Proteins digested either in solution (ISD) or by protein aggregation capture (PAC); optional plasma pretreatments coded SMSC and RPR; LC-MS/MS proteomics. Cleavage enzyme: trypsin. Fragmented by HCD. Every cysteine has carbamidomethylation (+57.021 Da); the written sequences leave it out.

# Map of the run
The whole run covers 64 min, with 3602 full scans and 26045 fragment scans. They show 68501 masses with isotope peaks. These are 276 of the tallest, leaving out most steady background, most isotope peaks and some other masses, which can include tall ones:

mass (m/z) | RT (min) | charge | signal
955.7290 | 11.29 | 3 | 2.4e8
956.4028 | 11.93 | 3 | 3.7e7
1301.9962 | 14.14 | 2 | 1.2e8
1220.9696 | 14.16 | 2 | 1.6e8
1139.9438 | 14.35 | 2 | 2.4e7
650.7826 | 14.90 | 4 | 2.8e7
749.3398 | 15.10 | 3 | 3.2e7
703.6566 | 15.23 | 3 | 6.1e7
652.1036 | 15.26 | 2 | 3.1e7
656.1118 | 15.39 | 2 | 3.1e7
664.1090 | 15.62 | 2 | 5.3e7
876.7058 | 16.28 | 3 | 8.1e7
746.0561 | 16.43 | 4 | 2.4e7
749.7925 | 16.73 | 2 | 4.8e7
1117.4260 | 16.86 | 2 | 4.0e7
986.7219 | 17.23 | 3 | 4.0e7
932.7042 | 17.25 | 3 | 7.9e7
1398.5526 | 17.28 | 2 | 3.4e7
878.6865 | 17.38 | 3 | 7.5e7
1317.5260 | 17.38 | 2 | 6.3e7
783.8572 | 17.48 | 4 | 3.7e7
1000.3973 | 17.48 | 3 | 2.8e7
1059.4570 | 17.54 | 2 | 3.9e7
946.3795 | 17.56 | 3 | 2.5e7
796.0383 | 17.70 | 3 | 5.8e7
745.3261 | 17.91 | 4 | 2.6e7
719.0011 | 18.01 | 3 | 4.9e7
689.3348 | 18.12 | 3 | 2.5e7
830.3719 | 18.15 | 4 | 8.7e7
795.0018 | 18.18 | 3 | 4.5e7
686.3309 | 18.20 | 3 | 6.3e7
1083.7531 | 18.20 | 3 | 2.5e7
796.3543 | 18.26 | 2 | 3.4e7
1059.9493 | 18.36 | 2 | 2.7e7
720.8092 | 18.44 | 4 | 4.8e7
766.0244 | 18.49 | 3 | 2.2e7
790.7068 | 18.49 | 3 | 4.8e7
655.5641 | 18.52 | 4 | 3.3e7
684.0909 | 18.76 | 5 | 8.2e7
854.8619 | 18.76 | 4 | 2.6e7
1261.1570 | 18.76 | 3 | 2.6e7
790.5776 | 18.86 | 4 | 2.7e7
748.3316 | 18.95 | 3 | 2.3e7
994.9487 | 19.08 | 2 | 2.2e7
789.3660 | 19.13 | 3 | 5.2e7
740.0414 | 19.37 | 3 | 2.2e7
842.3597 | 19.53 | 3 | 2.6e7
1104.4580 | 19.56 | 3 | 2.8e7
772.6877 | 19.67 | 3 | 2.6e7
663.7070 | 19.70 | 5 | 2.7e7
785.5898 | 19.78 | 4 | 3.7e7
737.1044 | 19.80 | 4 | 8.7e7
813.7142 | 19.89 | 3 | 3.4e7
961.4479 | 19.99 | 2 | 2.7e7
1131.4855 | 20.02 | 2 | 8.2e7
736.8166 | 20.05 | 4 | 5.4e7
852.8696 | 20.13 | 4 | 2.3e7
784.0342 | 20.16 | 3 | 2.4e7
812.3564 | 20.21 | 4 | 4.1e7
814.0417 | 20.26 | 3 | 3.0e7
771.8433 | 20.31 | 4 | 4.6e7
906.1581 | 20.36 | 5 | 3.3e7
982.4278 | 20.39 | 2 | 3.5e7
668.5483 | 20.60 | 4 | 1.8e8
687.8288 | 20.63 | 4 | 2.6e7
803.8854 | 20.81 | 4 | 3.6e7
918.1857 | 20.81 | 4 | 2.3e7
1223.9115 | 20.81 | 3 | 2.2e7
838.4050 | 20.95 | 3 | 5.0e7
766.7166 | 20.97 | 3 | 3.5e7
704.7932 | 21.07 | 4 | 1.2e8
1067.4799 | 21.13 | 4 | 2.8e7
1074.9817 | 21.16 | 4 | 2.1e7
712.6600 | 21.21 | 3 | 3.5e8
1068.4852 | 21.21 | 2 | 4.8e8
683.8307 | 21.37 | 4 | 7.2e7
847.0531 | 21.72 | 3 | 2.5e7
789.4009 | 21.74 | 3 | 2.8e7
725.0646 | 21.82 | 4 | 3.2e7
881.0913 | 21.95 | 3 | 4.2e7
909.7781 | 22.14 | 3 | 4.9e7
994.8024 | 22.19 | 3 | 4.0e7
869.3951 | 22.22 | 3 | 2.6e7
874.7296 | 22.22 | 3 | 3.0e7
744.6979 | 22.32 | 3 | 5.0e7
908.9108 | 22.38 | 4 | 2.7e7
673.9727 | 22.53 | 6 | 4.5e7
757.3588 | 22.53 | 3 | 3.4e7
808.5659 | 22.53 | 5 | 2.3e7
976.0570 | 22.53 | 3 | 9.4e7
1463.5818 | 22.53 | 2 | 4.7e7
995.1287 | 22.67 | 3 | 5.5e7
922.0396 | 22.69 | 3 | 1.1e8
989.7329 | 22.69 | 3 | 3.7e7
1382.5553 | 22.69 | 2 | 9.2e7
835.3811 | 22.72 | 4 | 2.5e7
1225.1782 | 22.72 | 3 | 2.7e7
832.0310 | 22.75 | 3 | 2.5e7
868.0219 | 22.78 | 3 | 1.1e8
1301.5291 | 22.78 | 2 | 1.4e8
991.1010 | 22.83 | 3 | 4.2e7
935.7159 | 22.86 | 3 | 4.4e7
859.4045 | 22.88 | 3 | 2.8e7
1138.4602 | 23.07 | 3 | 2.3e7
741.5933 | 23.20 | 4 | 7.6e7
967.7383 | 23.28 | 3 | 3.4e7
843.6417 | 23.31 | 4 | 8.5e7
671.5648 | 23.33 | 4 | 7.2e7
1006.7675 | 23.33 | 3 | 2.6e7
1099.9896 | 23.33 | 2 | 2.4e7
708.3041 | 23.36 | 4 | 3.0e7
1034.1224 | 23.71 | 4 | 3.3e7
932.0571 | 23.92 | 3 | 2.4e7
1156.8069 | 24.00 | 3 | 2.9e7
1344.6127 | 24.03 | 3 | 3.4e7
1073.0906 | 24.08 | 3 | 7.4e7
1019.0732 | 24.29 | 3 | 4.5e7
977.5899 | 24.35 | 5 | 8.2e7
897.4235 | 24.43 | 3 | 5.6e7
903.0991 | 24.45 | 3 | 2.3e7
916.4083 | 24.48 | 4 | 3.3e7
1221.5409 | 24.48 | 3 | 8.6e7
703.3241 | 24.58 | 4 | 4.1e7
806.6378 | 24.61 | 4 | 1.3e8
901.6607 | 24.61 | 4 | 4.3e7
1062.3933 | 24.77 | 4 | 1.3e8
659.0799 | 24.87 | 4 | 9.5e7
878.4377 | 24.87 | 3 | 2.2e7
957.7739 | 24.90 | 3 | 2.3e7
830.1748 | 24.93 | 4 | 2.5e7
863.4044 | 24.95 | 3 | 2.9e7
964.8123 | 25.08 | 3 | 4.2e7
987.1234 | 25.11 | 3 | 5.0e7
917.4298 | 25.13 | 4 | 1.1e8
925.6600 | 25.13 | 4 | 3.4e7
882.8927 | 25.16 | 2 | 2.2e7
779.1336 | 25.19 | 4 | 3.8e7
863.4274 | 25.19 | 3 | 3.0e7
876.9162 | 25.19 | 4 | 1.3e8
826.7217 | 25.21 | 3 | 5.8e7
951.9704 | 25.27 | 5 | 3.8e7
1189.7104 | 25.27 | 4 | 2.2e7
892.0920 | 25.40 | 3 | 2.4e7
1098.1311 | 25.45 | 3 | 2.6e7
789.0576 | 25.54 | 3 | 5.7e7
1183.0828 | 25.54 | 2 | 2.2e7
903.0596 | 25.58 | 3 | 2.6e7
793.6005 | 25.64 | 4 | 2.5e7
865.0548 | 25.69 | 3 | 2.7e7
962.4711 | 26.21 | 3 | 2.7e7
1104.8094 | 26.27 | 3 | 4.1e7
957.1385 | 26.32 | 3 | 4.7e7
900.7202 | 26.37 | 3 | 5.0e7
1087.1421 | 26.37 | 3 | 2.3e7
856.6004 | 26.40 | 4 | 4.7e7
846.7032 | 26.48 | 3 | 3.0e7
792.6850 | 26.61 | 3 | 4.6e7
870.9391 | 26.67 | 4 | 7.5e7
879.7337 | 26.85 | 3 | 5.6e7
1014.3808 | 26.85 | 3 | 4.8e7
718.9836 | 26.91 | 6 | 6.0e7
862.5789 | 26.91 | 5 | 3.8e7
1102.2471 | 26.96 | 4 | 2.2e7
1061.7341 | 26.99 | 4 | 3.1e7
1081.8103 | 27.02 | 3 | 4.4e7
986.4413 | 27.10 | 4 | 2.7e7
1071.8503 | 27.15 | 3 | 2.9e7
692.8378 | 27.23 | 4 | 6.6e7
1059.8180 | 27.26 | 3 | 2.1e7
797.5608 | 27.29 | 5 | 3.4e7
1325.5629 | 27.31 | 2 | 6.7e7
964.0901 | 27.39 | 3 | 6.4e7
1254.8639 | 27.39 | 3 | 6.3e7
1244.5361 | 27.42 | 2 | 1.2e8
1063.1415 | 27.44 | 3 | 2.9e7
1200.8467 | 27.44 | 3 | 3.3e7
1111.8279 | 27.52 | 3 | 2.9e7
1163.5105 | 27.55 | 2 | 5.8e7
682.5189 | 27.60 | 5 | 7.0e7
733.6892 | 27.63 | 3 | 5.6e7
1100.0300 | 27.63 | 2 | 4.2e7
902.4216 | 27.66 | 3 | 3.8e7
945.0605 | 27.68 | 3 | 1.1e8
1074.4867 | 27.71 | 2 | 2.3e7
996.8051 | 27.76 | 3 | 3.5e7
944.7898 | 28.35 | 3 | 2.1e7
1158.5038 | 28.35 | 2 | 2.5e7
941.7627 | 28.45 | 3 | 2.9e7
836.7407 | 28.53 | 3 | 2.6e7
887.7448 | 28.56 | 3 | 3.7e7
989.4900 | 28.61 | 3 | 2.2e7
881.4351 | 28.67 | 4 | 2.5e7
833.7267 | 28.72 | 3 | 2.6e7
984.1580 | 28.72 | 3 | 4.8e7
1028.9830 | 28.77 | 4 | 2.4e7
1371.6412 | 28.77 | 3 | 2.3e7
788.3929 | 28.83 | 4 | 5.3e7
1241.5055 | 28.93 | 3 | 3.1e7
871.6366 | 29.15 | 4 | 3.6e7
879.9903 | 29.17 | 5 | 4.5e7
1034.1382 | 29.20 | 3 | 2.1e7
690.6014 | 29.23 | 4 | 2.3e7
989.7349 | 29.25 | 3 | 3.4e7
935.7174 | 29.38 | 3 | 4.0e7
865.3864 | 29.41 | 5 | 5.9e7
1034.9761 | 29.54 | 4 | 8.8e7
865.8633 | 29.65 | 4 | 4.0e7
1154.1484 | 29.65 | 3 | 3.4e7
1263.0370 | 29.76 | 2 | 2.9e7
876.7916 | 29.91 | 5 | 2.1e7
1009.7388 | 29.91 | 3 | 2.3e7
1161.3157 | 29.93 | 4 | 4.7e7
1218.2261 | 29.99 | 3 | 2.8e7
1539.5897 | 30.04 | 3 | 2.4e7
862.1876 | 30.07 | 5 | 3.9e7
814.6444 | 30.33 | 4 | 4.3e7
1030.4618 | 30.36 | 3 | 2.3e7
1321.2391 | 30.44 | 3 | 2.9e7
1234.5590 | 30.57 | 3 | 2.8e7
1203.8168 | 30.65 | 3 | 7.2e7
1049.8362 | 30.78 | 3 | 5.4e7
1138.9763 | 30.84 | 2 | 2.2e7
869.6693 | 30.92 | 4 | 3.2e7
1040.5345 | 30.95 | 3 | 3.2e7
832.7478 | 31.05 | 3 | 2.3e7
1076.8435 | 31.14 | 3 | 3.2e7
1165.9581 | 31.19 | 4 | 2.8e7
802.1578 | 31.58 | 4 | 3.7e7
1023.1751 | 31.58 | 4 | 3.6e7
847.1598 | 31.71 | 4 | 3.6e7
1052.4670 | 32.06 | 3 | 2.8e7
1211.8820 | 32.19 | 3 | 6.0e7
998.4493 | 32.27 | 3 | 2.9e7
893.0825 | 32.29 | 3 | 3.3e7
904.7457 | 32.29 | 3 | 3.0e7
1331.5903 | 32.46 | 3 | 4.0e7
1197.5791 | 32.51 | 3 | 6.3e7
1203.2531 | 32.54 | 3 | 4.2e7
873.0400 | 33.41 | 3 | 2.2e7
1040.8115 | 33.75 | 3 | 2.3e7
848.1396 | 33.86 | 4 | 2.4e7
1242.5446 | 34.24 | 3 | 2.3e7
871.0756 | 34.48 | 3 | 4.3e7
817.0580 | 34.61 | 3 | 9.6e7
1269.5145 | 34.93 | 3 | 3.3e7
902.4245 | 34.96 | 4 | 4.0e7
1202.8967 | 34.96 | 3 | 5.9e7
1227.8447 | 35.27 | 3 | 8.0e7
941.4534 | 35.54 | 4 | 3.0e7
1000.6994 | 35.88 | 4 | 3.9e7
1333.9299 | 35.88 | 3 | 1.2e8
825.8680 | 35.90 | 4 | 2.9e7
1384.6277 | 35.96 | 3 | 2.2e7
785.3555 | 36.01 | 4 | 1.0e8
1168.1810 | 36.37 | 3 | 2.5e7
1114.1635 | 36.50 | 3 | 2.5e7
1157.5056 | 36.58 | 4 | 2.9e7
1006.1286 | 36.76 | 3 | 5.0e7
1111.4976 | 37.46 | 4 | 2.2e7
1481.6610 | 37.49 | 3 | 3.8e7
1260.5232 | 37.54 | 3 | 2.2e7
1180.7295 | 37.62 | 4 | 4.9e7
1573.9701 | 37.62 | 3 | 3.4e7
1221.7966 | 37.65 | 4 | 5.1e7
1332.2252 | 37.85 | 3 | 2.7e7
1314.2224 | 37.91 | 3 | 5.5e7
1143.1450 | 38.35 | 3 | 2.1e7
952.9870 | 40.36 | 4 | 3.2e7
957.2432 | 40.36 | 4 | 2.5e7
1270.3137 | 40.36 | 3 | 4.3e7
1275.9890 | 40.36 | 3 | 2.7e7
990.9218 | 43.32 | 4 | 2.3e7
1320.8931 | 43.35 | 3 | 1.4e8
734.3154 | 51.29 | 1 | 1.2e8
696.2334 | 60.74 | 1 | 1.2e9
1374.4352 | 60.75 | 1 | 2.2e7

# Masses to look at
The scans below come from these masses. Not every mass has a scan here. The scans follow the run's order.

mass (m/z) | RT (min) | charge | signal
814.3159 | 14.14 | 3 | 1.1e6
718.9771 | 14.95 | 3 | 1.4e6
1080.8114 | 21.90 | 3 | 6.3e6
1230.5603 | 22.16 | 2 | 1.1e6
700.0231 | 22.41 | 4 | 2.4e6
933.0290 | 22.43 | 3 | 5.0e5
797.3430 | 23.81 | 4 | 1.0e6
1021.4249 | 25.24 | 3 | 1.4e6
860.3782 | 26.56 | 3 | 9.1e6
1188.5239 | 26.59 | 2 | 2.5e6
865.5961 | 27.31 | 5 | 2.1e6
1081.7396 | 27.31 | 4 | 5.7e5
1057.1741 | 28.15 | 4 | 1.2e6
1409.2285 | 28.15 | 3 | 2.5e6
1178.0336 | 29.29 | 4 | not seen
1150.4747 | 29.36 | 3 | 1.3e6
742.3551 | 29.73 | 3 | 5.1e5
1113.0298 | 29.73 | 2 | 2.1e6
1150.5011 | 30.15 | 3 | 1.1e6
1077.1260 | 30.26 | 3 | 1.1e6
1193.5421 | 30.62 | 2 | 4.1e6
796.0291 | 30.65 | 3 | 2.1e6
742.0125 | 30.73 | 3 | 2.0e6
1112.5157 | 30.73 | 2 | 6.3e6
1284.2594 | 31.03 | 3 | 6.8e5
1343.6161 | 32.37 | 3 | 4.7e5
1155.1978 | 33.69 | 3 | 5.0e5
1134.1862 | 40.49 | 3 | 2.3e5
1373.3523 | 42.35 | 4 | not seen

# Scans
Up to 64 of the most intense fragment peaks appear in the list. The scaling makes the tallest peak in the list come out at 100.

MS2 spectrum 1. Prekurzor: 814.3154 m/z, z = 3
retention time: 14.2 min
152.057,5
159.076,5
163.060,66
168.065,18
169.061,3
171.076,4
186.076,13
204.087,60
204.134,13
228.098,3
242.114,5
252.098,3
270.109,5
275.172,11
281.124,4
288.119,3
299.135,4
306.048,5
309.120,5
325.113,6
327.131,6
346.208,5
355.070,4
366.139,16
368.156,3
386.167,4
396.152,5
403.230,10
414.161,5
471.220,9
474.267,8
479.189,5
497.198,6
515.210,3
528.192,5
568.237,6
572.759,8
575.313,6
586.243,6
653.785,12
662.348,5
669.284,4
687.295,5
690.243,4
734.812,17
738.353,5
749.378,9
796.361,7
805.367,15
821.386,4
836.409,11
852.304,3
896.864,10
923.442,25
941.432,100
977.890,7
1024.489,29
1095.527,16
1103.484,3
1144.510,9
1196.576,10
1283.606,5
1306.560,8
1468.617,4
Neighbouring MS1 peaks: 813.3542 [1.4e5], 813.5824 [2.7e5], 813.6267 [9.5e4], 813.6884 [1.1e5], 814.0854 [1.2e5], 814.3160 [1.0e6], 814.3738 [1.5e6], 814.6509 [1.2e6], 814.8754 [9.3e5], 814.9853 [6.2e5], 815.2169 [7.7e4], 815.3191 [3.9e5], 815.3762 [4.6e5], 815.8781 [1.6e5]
First choice: MAS[Phospho]RKEGT[Phospho]GS[Phospho]TATSSSSTAGAAGK, probability 50%; MAS[Phospho]RKEGTGS[Phospho]T[Phospho]ATSSSSTAGAAGK, probability 5%
The site of the modification is ambiguous.
Fragments explained for the leading candidate: 204.134 y2, 275.172 y3, 346.208 y4, 403.230 y5, 474.267 y6, 575.313 y7, 662.348 y8, 749.378 y9, 836.409 y10, 923.442 y11, 1024.489 y12, 1095.527 y13, 1196.576 y14

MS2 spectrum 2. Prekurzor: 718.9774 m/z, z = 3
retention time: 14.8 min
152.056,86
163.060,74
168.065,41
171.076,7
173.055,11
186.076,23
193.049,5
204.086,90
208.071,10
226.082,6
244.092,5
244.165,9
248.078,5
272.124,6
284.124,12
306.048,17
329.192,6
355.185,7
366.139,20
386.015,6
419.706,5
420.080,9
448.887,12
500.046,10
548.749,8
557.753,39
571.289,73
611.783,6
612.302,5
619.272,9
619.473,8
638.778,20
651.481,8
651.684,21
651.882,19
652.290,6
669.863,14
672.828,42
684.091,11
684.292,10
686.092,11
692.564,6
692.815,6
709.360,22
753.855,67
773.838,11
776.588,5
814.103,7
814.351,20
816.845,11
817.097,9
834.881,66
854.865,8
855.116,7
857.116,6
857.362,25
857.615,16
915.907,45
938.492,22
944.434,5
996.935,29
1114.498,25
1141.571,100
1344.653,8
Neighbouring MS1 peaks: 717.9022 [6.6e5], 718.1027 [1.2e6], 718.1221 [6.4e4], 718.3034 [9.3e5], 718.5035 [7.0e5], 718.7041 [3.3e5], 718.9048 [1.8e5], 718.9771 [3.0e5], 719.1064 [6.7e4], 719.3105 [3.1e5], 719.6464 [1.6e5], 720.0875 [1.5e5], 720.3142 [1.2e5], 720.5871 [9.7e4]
First choice: unidentified

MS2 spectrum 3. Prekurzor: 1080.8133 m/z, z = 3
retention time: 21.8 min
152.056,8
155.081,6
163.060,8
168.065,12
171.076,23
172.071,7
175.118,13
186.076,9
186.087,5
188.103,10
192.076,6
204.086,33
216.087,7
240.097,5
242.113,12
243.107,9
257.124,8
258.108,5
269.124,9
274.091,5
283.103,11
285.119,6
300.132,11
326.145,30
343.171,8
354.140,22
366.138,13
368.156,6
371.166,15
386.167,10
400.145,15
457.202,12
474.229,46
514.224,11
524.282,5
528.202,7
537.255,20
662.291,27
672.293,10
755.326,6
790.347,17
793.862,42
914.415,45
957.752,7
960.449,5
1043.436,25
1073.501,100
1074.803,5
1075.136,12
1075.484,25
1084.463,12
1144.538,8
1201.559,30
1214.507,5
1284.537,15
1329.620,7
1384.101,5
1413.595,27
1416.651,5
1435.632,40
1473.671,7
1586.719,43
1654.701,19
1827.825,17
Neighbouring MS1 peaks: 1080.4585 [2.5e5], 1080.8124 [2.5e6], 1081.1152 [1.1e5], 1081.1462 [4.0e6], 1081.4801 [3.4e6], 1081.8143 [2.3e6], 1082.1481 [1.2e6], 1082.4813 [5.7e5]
First choice: GANGAPGNDGAKGDAGAPGAPGS[Phospho]QGAPGLQGMP[Oxidation]GER, probability 60%
Peaks accounted for: 175.118 y1, 243.107 b3, 257.124 int. QGA, 269.124 int. PGN, 283.103 b4-NH3, 300.132 b4, 343.171 y3-H2O, 354.140 b5-NH3, 371.166 b5, 457.202 y4-NH3, 474.229 y4, 662.291 y6, 790.347 y7, 960.449 y9, 1074.803 p-H2O^3, 1075.136 p-NH3^3, 1384.101 b32^2, 1435.632 y31^2

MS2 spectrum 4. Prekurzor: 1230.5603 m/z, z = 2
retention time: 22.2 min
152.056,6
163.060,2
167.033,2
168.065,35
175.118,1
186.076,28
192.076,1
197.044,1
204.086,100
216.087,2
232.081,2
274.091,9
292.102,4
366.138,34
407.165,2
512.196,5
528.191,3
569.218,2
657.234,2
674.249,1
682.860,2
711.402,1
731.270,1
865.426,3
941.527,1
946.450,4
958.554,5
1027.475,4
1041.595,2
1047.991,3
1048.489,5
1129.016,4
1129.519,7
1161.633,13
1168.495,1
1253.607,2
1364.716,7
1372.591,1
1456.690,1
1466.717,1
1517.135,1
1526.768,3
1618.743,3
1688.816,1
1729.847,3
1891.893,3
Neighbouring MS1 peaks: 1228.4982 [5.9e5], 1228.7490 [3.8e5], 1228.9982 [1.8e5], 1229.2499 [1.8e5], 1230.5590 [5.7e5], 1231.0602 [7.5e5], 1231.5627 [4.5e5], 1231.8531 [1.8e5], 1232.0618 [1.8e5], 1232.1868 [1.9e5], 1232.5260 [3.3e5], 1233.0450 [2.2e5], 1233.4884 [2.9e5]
First choice: unknown

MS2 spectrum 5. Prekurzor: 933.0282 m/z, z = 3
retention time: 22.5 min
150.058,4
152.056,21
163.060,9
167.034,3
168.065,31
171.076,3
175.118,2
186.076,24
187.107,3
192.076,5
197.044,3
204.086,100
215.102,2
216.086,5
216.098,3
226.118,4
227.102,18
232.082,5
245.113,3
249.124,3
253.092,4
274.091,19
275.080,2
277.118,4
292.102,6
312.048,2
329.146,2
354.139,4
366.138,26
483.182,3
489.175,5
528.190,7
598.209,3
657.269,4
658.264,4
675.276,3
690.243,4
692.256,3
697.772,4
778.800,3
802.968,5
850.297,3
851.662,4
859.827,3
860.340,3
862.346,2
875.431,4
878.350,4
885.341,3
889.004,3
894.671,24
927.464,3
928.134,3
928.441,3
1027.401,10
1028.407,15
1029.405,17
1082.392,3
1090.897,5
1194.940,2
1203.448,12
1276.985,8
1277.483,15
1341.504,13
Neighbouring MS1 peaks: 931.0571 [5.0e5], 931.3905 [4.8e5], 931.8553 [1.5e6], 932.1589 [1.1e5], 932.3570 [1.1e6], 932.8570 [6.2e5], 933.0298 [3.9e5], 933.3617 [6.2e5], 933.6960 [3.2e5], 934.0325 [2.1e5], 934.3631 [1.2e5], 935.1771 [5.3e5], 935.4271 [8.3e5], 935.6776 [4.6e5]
First choice: DTHEDHDTSTENTDESNHDPQFEP, probability 90%
Peaks accounted for: 227.102 y2-H2O, 245.113 y2, 354.139 b3, 483.182 b4, 598.209 b5, 850.297 b7, 1090.897 b19^2, 1194.940 b21-NH3^2, 1203.448 b21^2, 1276.985 b22^2, 1277.483 b22^2 iso1, 1341.504 b23^2

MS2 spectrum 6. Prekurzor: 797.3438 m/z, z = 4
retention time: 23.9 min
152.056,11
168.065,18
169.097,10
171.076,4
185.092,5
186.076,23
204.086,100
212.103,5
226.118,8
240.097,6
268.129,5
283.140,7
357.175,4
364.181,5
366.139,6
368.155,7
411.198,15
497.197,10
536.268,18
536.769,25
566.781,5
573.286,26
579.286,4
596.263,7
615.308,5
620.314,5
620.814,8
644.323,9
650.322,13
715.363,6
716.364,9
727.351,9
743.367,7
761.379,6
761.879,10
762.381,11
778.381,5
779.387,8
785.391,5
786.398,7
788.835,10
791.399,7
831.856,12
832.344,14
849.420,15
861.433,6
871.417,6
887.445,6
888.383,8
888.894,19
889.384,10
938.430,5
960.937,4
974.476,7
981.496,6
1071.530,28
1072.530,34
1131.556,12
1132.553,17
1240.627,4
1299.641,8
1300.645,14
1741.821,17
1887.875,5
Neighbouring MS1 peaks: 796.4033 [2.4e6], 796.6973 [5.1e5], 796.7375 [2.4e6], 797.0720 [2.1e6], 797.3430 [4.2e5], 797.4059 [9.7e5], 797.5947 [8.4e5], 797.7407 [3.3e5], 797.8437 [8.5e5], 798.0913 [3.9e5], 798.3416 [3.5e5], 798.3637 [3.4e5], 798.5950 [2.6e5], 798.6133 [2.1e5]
First choice: unidentified

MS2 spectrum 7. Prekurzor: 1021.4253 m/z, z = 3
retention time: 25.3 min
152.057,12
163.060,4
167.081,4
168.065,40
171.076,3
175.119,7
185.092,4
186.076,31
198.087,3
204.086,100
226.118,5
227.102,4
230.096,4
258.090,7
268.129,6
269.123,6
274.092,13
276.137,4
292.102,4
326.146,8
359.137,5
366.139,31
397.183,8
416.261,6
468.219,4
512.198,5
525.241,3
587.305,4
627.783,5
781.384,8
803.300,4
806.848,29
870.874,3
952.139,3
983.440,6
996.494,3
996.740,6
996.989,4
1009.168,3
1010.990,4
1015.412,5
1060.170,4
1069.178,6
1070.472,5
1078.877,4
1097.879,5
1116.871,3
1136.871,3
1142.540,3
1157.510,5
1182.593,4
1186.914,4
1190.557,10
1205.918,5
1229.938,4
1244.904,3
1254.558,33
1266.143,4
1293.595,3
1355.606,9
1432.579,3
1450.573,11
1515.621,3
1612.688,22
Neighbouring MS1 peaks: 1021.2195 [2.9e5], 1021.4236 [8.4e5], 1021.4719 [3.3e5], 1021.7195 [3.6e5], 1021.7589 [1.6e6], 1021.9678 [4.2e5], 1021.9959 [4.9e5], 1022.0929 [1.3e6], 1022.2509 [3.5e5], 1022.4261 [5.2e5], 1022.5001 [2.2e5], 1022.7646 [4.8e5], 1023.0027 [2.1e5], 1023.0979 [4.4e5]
First choice: M[Oxidation]KS[Phospho]SSSVTTSETQPCTPSSSDYSDLQR, probability 30%; M[Oxidation]KSS[Phospho]SSVTTSETQPCTPSSSDYSDLQR, probability 25%; M[Oxidation]KSSS[Phospho]SVTTSETQPCTPSSSDYSDLQR, probability 25%; M[Oxidation]KSSSS[Phospho]VTTSETQPCTPSSSDYSDLQR, probability 15%
The site of the modification is ambiguous.
Fragments explained for the leading candidate: 175.119 y1, 276.137 b2, 359.137 int. PCT, 416.261 y3, 627.783 y11^2, 781.384 y6, 803.300 b7, 806.848 y14^2, 870.874 y15^2, 983.440 y8, 1015.412 p-H2O^3, 1070.472 y9, 1157.510 y10, 1254.558 y11, 1355.606 y12, 1450.573 b13, 1612.688 y14

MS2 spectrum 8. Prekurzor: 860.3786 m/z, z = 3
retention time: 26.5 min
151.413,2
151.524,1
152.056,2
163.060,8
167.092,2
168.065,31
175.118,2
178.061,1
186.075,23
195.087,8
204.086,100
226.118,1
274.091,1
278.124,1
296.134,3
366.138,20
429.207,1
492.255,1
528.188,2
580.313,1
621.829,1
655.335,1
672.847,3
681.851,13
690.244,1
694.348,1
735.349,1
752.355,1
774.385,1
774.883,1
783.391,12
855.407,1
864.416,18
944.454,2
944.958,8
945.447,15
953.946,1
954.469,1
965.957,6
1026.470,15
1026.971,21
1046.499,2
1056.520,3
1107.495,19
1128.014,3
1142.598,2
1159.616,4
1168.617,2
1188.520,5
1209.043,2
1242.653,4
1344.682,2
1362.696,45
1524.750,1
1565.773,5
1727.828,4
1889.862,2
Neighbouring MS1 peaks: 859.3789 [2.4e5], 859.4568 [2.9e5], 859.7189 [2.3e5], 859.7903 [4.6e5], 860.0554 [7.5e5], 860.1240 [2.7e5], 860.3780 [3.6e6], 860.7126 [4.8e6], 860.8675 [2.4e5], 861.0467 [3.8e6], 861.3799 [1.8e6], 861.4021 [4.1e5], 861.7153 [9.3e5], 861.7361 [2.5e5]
First choice: GHTLTLN[Glycan:HexNAc3Hex5]FTR, probability 90%
Peaks accounted for: 167.092 a2, 168.065 HexNAc-2H2O, 175.118 y1, 186.075 HexNAc-H2O, 195.087 b2, 204.086 HexNAc, 278.124 b3-H2O, 296.134 b3, 366.138 HexHexNAc, 492.255 b5-H2O, 528.188 Hex2HexNAc, 580.313 Y0^2, 681.851 Y1^2, 783.391 Y2^2, 864.416 Y3^2, 945.447 Y4^2, 1026.470 Y5^2, 1026.971 Y5^2 iso1, 1159.616 Y0, 1362.696 Y1, 1565.773 Y2, 1727.828 Y3, 1889.862 Y4

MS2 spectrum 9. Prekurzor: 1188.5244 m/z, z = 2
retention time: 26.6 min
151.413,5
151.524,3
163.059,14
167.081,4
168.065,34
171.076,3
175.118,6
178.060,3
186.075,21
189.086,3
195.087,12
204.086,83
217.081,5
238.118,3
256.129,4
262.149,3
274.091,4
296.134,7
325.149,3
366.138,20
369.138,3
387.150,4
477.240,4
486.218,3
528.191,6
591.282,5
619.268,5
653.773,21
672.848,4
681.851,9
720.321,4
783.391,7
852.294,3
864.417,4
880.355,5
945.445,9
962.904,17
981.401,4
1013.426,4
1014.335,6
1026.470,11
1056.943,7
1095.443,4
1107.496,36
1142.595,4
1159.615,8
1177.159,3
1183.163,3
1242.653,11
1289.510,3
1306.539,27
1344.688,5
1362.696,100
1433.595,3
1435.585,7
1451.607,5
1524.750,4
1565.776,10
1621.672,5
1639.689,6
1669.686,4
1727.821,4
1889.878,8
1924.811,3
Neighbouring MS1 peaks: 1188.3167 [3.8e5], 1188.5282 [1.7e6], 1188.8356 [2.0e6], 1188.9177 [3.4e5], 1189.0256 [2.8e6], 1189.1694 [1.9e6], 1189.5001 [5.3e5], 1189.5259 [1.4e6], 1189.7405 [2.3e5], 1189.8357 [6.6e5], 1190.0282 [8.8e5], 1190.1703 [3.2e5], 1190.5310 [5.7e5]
First choice: GHTLTLNFTR, glycosylated (about 1216 Da of glycan, composition uncertain), probability 90%
Peaks accounted for: 168.065 HexNAc-2H2O, 175.118 y1, 186.075 HexNAc-H2O, 195.087 b2, 204.086 HexNAc, 296.134 b3, 366.138 HexHexNAc, 528.191 Hex2HexNAc, 681.851 Y1^2, 783.391 Y2^2, 864.417 Y3^2, 945.445 Y4^2, 1026.470 Y5^2, 1159.615 Y0, 1362.696 Y1, 1565.776 Y2, 1727.821 Y3, 1889.878 Y4

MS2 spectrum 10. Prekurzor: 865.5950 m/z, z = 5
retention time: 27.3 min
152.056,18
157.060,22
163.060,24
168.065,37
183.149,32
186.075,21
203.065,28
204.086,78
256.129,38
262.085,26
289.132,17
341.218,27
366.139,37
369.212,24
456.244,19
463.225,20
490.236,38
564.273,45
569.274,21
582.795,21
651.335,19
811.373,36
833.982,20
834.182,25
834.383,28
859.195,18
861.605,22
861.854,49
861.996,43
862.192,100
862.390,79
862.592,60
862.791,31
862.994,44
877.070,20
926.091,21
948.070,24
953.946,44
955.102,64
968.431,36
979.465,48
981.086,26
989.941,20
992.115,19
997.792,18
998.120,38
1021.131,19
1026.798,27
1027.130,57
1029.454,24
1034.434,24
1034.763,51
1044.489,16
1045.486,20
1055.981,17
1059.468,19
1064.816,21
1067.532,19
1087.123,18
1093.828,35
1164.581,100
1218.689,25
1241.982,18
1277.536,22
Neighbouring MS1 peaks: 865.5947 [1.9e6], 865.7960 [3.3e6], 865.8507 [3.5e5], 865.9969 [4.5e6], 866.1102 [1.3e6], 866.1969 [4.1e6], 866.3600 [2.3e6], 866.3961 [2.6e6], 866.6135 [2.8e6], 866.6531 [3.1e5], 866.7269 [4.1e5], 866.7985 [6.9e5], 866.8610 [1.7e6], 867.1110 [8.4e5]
First choice: TGPLSMTTQQSNSQSFSTSHEGLEEDKDHPTTSTLTSSNR, probability 90%
Peaks accounted for: 256.129 b3, 341.218 a4, 369.212 b4, 456.244 b5, 463.225 y4, 564.273 y5, 569.274 b6-H2O, 582.795 y11^2, 833.982 y38^5, 834.182 y38^5 iso1, 834.383 y38^5 iso2, 861.996 p-H2O^5, 862.192 p-NH3^5, 862.390 p-NH3^5 iso1, 862.592 p-NH3^5 iso2, 862.791 p-NH3^5 iso3, 877.070 y24^3, 926.091 y25^3, 955.102 y26^3, 997.792 y27^3, 998.120 y27^3 iso1, 1026.798 y28^3, 1027.130 y28^3 iso1, 1044.489 y19^2, 1045.486 b10, 1064.816 y29^3, 1067.532 y10, 1093.828 y30^3, 1164.581 y11

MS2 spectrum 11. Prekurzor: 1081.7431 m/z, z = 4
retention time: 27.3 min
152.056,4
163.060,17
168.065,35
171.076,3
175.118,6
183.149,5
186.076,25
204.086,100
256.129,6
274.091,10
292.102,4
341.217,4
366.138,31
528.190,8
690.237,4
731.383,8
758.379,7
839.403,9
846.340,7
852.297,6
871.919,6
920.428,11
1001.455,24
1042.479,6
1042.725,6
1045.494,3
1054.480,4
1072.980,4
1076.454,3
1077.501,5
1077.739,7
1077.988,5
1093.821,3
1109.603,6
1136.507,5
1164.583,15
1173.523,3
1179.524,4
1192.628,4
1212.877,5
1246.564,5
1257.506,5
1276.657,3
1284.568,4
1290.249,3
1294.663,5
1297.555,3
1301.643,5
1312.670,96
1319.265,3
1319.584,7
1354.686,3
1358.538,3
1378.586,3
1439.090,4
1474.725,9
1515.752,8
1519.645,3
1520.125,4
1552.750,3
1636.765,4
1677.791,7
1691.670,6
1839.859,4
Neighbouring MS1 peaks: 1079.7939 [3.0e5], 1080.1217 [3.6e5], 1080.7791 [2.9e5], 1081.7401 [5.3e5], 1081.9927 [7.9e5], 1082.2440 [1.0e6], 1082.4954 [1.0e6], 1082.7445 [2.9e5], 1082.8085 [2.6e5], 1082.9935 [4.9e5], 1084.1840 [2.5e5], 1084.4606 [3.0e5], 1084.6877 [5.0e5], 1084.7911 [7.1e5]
Same neutral mass as scan 10, in a different charge state and at about the same time. Shared peaks include that scan's b3, b10, y11 and y30^3.
First choice: TGPLSMTTQQSNSQSFSTSHEGLEEDKDHPTTSTLTSSNR, probability 90%
Peaks accounted for: 175.118 y1, 256.129 b3, 1045.494 b10, 1093.821 y30^3, 1136.507 y31^3, 1164.583 y11, 1212.877 y33^3, 1246.564 b12, 1290.249 y35^3, 1301.643 y12

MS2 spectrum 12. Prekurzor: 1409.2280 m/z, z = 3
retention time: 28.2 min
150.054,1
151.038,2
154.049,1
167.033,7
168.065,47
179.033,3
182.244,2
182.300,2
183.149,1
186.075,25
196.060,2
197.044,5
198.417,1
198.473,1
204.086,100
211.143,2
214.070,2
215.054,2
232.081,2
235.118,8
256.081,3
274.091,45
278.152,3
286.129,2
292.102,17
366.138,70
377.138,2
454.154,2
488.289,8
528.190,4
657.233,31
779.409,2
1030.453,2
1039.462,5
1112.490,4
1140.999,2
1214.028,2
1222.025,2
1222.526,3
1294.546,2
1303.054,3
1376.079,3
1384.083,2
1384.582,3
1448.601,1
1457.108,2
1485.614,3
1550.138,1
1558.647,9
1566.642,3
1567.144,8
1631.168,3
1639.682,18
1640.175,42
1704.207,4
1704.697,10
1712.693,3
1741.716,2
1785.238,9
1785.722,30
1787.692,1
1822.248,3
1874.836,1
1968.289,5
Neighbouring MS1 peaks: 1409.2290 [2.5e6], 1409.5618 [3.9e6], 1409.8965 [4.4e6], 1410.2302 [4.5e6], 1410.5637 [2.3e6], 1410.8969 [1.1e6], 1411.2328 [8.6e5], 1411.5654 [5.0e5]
First choice: HPCN[Glycan:HexNAc4Hex5Fuc1NeuAc2]ITEEDYQPLMK, probability 90%
Peaks accounted for: 168.065 HexNAc-2H2O, 183.149 int. PL-CO, 186.075 HexNAc-H2O, 204.086 HexNAc, 211.143 int. PL, 235.118 b2, 274.091 NeuAc-H2O, 278.152 y2, 292.102 NeuAc, 366.138 HexHexNAc, 377.138 b3-H2O, 488.289 y4, 528.190 Hex2HexNAc, 657.233 HexHexNAcNeuAc, 779.409 y6, 1039.462 Y1^2, 1112.490 Y1+Fuc^2, 1140.999 Y2^2, 1214.028 Y2+Fuc^2, 1222.025 Y3^2, 1222.526 Y3^2 iso1, 1303.054 Y4^2, 1384.083 Y5^2, 1384.582 Y5^2 iso1, 1874.836 Y0

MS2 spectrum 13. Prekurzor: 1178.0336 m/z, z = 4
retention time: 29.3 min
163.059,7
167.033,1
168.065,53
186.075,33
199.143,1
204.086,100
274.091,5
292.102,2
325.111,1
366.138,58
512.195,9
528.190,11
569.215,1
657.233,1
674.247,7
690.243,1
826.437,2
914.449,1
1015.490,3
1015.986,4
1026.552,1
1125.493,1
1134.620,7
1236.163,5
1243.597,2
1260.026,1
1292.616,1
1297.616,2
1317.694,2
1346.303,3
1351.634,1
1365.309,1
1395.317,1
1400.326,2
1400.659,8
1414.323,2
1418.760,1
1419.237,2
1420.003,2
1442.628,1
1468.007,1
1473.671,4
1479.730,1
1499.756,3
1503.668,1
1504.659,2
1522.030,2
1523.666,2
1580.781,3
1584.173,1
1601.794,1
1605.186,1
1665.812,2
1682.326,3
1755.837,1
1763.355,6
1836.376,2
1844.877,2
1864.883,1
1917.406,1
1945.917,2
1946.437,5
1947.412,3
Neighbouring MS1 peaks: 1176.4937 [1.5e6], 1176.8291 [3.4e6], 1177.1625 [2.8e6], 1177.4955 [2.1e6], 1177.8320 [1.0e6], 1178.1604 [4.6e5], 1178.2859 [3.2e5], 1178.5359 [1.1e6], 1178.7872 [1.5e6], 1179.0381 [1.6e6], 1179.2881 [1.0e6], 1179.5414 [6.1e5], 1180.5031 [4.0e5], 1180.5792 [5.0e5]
First choice: no confident match

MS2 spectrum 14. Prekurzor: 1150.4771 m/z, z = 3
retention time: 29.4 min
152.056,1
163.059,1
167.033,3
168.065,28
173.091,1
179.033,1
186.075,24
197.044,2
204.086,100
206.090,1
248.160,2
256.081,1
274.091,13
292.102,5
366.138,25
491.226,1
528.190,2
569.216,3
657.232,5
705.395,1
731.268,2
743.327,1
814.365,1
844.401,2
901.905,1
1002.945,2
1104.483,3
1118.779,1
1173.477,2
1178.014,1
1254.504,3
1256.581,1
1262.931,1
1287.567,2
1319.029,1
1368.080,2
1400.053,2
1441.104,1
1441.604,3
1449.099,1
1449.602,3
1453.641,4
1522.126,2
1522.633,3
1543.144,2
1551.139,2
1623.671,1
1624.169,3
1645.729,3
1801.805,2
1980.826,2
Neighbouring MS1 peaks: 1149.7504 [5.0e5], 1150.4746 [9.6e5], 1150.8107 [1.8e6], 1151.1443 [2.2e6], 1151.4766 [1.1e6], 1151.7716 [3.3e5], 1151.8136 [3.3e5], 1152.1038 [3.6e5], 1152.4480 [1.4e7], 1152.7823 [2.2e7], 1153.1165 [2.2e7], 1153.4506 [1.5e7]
First choice: TAVNCSSDFDACLITK plus an N-glycan near 1648 Da; its composition is open, probability 90%
Peaks accounted for: 168.065 HexNAc-2H2O, 173.091 b2, 186.075 HexNAc-H2O, 204.086 HexNAc, 248.160 y2, 366.138 HexHexNAc, 528.190 Hex2HexNAc, 705.395 y6, 1002.945 Y1^2, 1104.483 Y2^2, 1256.581 y11, 1801.805 Y0

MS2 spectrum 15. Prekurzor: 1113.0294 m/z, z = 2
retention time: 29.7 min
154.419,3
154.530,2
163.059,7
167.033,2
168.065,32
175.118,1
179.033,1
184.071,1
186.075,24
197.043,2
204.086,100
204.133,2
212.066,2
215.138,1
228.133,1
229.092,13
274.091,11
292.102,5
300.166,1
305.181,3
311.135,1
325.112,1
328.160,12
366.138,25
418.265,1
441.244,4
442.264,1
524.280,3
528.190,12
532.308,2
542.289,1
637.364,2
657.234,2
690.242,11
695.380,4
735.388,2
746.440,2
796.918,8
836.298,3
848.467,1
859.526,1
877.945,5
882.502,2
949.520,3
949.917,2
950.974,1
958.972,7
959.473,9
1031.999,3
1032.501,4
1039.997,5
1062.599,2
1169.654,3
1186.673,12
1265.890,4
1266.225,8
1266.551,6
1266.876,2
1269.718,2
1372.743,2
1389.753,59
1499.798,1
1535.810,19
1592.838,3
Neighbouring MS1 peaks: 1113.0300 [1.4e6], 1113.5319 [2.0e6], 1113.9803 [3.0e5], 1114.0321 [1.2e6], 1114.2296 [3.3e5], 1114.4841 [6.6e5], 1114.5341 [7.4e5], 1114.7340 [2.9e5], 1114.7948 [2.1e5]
First choice: NNVITLNITGK carrying about 1038 Da of N-glycan of unsettled composition, probability 90%
Peaks accounted for: 168.065 HexNAc-2H2O, 186.075 HexNAc-H2O, 204.086 HexNAc, 204.133 y2, 212.066 b2-NH3, 215.138 int. IT, 228.133 int. LN, 229.092 b2, 300.166 a3, 305.181 y3, 311.135 b3-NH3, 328.160 b3, 366.138 HexHexNAc, 418.265 y4, 441.244 b4, 442.264 int. ITLN, 524.280 b5-H2O, 528.190 Hex2HexNAc, 532.308 y5, 542.289 b5, 637.364 b6-H2O, 695.380 Y1^2, 746.440 y7, 796.918 Y2^2, 859.526 y8, 877.945 Y3^2, 882.502 b8, 958.972 Y4^2, 959.473 Y4^2 iso1, 1039.997 Y5^2, 1186.673 Y0, 1389.753 Y1, 1535.810 Y1+Fuc, 1592.838 Y2

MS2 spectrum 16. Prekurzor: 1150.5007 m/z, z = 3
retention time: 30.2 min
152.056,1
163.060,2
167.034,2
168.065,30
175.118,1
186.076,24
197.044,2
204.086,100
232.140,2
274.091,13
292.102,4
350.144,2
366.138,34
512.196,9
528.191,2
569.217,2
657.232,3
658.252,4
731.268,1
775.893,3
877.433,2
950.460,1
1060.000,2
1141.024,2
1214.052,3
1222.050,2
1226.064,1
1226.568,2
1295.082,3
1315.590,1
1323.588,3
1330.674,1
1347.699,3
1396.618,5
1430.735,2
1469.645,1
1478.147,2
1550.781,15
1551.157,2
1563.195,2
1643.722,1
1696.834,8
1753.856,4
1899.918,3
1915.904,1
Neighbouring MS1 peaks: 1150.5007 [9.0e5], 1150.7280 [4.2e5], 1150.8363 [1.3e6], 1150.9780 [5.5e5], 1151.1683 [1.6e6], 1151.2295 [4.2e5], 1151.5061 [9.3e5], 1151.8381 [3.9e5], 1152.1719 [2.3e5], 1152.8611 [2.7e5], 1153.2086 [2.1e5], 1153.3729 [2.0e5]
First choice: no confident match

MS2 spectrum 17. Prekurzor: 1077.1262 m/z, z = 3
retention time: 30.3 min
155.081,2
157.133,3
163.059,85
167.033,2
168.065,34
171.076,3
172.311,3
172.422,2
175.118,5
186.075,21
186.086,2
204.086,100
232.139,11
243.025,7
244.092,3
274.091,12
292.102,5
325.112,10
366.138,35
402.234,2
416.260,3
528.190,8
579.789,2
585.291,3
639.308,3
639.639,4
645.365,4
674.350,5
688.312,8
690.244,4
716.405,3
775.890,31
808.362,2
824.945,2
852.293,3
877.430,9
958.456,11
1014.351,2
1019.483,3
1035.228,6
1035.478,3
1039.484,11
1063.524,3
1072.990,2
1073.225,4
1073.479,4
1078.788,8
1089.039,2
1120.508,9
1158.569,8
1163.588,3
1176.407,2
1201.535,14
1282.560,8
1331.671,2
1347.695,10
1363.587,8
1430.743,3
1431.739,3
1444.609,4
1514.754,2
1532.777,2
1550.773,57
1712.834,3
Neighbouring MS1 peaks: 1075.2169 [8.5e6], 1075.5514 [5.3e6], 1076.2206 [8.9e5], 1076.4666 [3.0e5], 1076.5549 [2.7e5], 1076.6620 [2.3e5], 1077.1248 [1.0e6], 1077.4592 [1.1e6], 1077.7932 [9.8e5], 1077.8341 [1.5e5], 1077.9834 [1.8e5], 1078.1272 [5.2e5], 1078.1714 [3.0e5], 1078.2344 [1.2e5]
First choice: ALGFENATQALGR carrying about 1882 Da of N-glycan of unsettled composition, probability 90%
Peaks accounted for: 157.133 a2, 168.065 HexNAc-2H2O, 175.118 y1, 186.075 HexNAc-H2O, 186.086 int. NA, 204.086 HexNAc, 232.139 y2, 244.092 int. EN, 274.091 NeuAc-H2O, 292.102 NeuAc, 366.138 HexHexNAc, 416.260 y4, 528.190 Hex2HexNAc, 585.291 Y2^3, 639.308 Y3^3, 639.639 Y3^3 iso1, 645.365 y6, 674.350 Y0^2, 716.405 y7, 775.890 Y1^2, 877.430 Y2^2, 958.456 Y3^2, 1039.484 Y4^2, 1120.508 Y5^2, 1347.695 Y0, 1550.773 Y1

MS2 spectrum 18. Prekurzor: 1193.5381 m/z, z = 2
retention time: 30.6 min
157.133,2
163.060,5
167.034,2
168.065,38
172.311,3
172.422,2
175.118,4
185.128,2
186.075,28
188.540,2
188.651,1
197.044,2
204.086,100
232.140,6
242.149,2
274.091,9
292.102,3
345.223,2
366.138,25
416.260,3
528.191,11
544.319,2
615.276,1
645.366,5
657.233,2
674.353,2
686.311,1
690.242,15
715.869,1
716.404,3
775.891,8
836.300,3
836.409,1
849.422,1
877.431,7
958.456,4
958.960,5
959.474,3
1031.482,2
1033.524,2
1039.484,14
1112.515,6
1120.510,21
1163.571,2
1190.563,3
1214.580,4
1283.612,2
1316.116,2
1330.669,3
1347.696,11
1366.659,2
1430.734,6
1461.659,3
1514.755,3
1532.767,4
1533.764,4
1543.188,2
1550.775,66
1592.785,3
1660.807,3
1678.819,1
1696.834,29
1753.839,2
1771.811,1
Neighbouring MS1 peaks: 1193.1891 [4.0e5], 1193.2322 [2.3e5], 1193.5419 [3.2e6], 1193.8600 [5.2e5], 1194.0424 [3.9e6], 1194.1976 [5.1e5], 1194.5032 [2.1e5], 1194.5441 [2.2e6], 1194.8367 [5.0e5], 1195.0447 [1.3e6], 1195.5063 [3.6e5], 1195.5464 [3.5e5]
First choice: ALGFENATQALGR plus an N-glycan near 1038 Da; its composition is open, probability 90%
Peaks accounted for: 157.133 a2, 168.065 HexNAc-2H2O, 175.118 y1, 185.128 b2, 186.075 HexNAc-H2O, 204.086 HexNAc, 232.140 y2, 242.149 b3, 345.223 y3, 366.138 HexHexNAc, 416.260 y4, 528.191 Hex2HexNAc, 544.319 y5, 615.276 b6-NH3, 645.366 y6, 674.353 Y0^2, 686.311 b7-NH3, 716.404 y7, 775.891 Y1^2, 877.431 Y2^2, 958.456 Y3^2, 958.960 Y3^2 iso1, 1039.484 Y4^2, 1120.510 Y5^2, 1163.571 y11, 1347.696 Y0, 1550.775 Y1, 1696.834 Y1+Fuc, 1753.839 Y2

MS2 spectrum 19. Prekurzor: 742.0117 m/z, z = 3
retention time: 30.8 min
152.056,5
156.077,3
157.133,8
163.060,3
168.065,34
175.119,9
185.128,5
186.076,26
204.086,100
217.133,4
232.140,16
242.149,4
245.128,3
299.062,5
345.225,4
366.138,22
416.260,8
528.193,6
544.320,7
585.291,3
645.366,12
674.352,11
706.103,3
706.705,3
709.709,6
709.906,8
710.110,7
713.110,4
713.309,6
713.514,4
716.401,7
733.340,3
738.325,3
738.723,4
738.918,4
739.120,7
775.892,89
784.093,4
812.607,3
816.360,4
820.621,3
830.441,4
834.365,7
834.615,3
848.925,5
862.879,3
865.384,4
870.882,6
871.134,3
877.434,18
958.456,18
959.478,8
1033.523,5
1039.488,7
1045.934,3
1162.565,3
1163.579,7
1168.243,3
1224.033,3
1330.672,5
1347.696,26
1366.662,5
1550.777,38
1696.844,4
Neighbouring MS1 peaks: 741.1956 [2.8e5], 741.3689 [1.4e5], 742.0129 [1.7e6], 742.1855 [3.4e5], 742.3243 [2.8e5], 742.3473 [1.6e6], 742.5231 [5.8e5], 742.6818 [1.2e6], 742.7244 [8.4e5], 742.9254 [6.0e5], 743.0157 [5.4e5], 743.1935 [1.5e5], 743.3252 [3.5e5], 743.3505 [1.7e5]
First choice: ALGFEN[Glycan:HexNAc2Hex2Fuc1]ATQALGR, probability 90%
Peaks accounted for: 157.133 a2, 168.065 HexNAc-2H2O, 175.119 y1, 185.128 b2, 186.076 HexNAc-H2O, 204.086 HexNAc, 232.140 y2, 242.149 b3, 345.225 y3, 366.138 HexHexNAc, 416.260 y4, 528.193 Hex2HexNAc, 544.320 y5, 585.291 Y2^3, 645.366 y6, 674.352 Y0^2, 716.401 y7, 775.892 Y1^2, 830.441 y8, 848.925 Y1+Fuc^2, 877.434 Y2^2, 958.456 Y3^2, 959.478 y9, 1039.488 Y4^2, 1163.579 y11, 1347.696 Y0, 1550.777 Y1, 1696.844 Y1+Fuc

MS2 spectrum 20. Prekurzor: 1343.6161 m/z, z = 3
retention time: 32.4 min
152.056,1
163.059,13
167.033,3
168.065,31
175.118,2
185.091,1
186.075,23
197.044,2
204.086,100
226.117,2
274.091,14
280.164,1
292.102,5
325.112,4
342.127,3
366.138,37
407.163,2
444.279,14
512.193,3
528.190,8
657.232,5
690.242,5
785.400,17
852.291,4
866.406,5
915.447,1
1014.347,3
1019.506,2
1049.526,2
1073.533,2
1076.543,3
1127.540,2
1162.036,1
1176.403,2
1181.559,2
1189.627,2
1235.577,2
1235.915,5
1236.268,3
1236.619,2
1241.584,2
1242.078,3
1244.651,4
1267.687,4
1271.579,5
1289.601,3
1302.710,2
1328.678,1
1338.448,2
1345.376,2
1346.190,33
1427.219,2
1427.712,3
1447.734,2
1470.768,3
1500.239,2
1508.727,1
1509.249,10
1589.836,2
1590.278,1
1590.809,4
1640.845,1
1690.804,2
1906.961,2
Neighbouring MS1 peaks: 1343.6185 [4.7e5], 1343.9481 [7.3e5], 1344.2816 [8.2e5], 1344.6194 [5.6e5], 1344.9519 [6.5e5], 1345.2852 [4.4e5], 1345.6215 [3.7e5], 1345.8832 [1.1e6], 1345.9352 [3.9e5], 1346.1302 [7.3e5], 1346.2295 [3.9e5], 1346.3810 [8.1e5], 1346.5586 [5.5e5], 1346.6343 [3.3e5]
First choice: GNVISSHGNPILLNSSIPEDPSIK plus an N-glycan near 1541 Da; its composition is open, probability 90%
Peaks accounted for: 168.065 HexNAc-2H2O, 185.091 int. PS, 186.075 HexNAc-H2O, 204.086 HexNAc, 342.127 int. PED, 366.138 HexHexNAc, 444.279 y4, 528.190 Hex2HexNAc, 785.400 y7, 866.406 b9, 1019.506 Y3^3, 1076.543 b11, 1127.540 Y5^3, 1189.627 b12, 1244.651 Y0^2, 1302.710 b13, 1346.190 Y1^2, 1447.734 Y2^2, 1590.809 b16, 1690.804 Y5^2

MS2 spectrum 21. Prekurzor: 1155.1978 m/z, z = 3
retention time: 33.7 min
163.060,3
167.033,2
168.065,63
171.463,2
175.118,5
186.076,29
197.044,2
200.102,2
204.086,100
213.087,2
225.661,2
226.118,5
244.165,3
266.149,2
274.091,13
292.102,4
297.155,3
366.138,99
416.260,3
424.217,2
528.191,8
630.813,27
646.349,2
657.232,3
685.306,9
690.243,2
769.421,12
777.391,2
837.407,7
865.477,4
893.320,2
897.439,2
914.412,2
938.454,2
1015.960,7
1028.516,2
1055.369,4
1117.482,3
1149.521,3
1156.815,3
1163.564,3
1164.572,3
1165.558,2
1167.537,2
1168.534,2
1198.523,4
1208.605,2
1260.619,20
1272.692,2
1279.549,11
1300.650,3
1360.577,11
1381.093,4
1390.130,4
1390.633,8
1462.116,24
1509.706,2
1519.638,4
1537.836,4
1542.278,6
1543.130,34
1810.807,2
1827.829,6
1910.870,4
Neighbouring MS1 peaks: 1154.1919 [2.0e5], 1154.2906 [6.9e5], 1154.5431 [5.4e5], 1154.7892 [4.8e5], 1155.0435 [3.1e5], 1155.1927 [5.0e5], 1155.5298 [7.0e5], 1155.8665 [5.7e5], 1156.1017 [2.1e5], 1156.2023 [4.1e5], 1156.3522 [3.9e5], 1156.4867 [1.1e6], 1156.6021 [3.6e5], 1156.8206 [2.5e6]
First choice: AQEEQVPQAWTAGTSSDSMAQPPQTPETSTFR, probability 90%
Peaks accounted for: 175.118 y1, 200.102 b2, 297.155 y5-H2O^2, 630.813 y11^2, 685.306 b6, 837.407 y7, 938.454 y8, 1149.521 p-NH3^3, 1163.564 y10, 1164.572 y10 iso1, 1167.537 b10, 1168.534 b10 iso1, 1260.619 y11, 1390.130 y26^2, 1390.633 y26^2 iso1

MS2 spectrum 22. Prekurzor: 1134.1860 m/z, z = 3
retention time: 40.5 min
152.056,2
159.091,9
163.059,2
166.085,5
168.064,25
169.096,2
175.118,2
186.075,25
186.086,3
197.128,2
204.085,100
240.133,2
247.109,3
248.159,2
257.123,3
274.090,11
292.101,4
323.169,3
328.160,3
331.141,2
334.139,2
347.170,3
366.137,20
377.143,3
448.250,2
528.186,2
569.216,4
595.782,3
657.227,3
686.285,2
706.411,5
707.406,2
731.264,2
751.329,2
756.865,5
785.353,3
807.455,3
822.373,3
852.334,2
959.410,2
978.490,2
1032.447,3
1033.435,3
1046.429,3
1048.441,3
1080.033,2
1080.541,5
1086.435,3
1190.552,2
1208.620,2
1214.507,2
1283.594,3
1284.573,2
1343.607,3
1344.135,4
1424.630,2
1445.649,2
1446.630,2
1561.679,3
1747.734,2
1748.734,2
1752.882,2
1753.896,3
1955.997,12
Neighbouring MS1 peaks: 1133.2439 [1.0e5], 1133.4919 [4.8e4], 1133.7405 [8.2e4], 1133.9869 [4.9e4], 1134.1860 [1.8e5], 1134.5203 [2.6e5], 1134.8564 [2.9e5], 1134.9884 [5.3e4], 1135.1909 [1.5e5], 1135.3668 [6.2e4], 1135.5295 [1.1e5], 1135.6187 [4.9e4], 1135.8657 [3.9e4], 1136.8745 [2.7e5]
First choice: AFQLWSNVTPLTFTK plus an N-glycan near 1648 Da; its composition is open, probability 90%
Peaks accounted for: 159.091 imm(W), 168.064 HexNAc-2H2O, 186.075 HexNAc-H2O, 204.085 HexNAc, 240.133 y4-NH3^2, 248.159 y2, 347.170 b3, 366.137 HexHexNAc, 528.186 Hex2HexNAc, 706.411 y6, 807.455 y7, 1080.033 Y2^2, 1080.541 Y2^2 iso1, 1955.997 Y1

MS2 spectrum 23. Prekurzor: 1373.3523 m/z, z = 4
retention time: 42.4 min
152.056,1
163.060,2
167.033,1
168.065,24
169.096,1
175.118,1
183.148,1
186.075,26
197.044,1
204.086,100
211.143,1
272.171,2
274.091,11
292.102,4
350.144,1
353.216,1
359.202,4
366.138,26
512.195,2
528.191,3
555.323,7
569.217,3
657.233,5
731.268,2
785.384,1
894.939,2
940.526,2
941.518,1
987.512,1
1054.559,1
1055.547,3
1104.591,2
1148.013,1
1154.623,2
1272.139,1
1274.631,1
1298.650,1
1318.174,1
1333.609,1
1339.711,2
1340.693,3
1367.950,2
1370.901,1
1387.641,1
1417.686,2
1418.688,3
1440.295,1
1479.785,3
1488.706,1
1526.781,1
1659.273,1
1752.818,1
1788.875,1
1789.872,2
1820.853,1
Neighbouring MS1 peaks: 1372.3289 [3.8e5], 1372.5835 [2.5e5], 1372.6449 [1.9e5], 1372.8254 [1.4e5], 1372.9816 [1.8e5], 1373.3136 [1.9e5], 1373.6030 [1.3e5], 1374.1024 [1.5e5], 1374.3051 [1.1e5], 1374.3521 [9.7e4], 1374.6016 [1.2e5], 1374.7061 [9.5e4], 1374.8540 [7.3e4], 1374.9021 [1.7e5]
First choice: no confident match

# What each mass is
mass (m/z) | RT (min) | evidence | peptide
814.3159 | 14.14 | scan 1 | MAS[Phospho]RKEGT[Phospho]GS[Phospho]TATSSSSTAGAAGK (uncertain)
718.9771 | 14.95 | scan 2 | unassigned
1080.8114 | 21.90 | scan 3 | GANGAPGNDGAKGDAGAPGAPGS[Phospho]QGAPGLQGMP[Oxidation]GER (uncertain)
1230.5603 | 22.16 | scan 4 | unassigned
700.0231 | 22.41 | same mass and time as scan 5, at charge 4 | DTHEDHDTSTENTDESNHDPQFEP
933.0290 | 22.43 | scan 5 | DTHEDHDTSTENTDESNHDPQFEP
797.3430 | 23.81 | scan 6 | unassigned
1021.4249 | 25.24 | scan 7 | M[Oxidation]KS[Phospho]SSSVTTSETQPCTPSSSDYSDLQR (site uncertain)
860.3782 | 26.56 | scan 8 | GHTLTLN[Glycan:HexNAc3Hex5]FTR
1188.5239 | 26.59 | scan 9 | GHTLTLNFTR plus an N-glycan near 1216 Da; its composition is open
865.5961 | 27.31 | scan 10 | TGPLSMTTQQSNSQSFSTSHEGLEEDKDHPTTSTLTSSNR
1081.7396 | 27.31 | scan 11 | TGPLSMTTQQSNSQSFSTSHEGLEEDKDHPTTSTLTSSNR
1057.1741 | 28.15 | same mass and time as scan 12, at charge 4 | HPCN[Glycan:HexNAc4Hex5Fuc1NeuAc2]ITEEDYQPLMK
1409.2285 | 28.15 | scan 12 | HPCN[Glycan:HexNAc4Hex5Fuc1NeuAc2]ITEEDYQPLMK
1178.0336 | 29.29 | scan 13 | unassigned
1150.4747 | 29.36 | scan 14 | TAVNCSSDFDACLITK carrying about 1648 Da of N-glycan of unsettled composition
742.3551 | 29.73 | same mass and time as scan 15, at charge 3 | NNVITLNITGK carrying about 1038 Da of N-glycan of unsettled composition
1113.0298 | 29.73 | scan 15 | NNVITLNITGK, glycosylated (about 1038 Da of glycan, composition uncertain)
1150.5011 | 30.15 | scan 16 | unassigned
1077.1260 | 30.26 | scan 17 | ALGFENATQALGR with an N-glycan of about 1882 Da, composition not settled
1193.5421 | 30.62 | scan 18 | ALGFENATQALGR carrying about 1038 Da of N-glycan of unsettled composition
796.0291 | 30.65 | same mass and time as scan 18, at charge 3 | ALGFENATQALGR carrying about 1038 Da of N-glycan of unsettled composition
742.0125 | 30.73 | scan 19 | ALGFEN[Glycan:HexNAc2Hex2Fuc1]ATQALGR
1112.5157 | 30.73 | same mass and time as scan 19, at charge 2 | ALGFEN[Glycan:HexNAc2Hex2Fuc1]ATQALGR
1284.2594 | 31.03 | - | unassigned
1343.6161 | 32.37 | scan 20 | GNVISSHGNPILLNSSIPEDPSIK carrying about 1541 Da of N-glycan of unsettled composition
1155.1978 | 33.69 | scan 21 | AQEEQVPQAWTAGTSSDSMAQPPQTPETSTFR
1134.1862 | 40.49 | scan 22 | AFQLWSNVTPLTFTK, glycosylated (about 1648 Da of glycan, composition uncertain)
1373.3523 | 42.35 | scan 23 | unassigned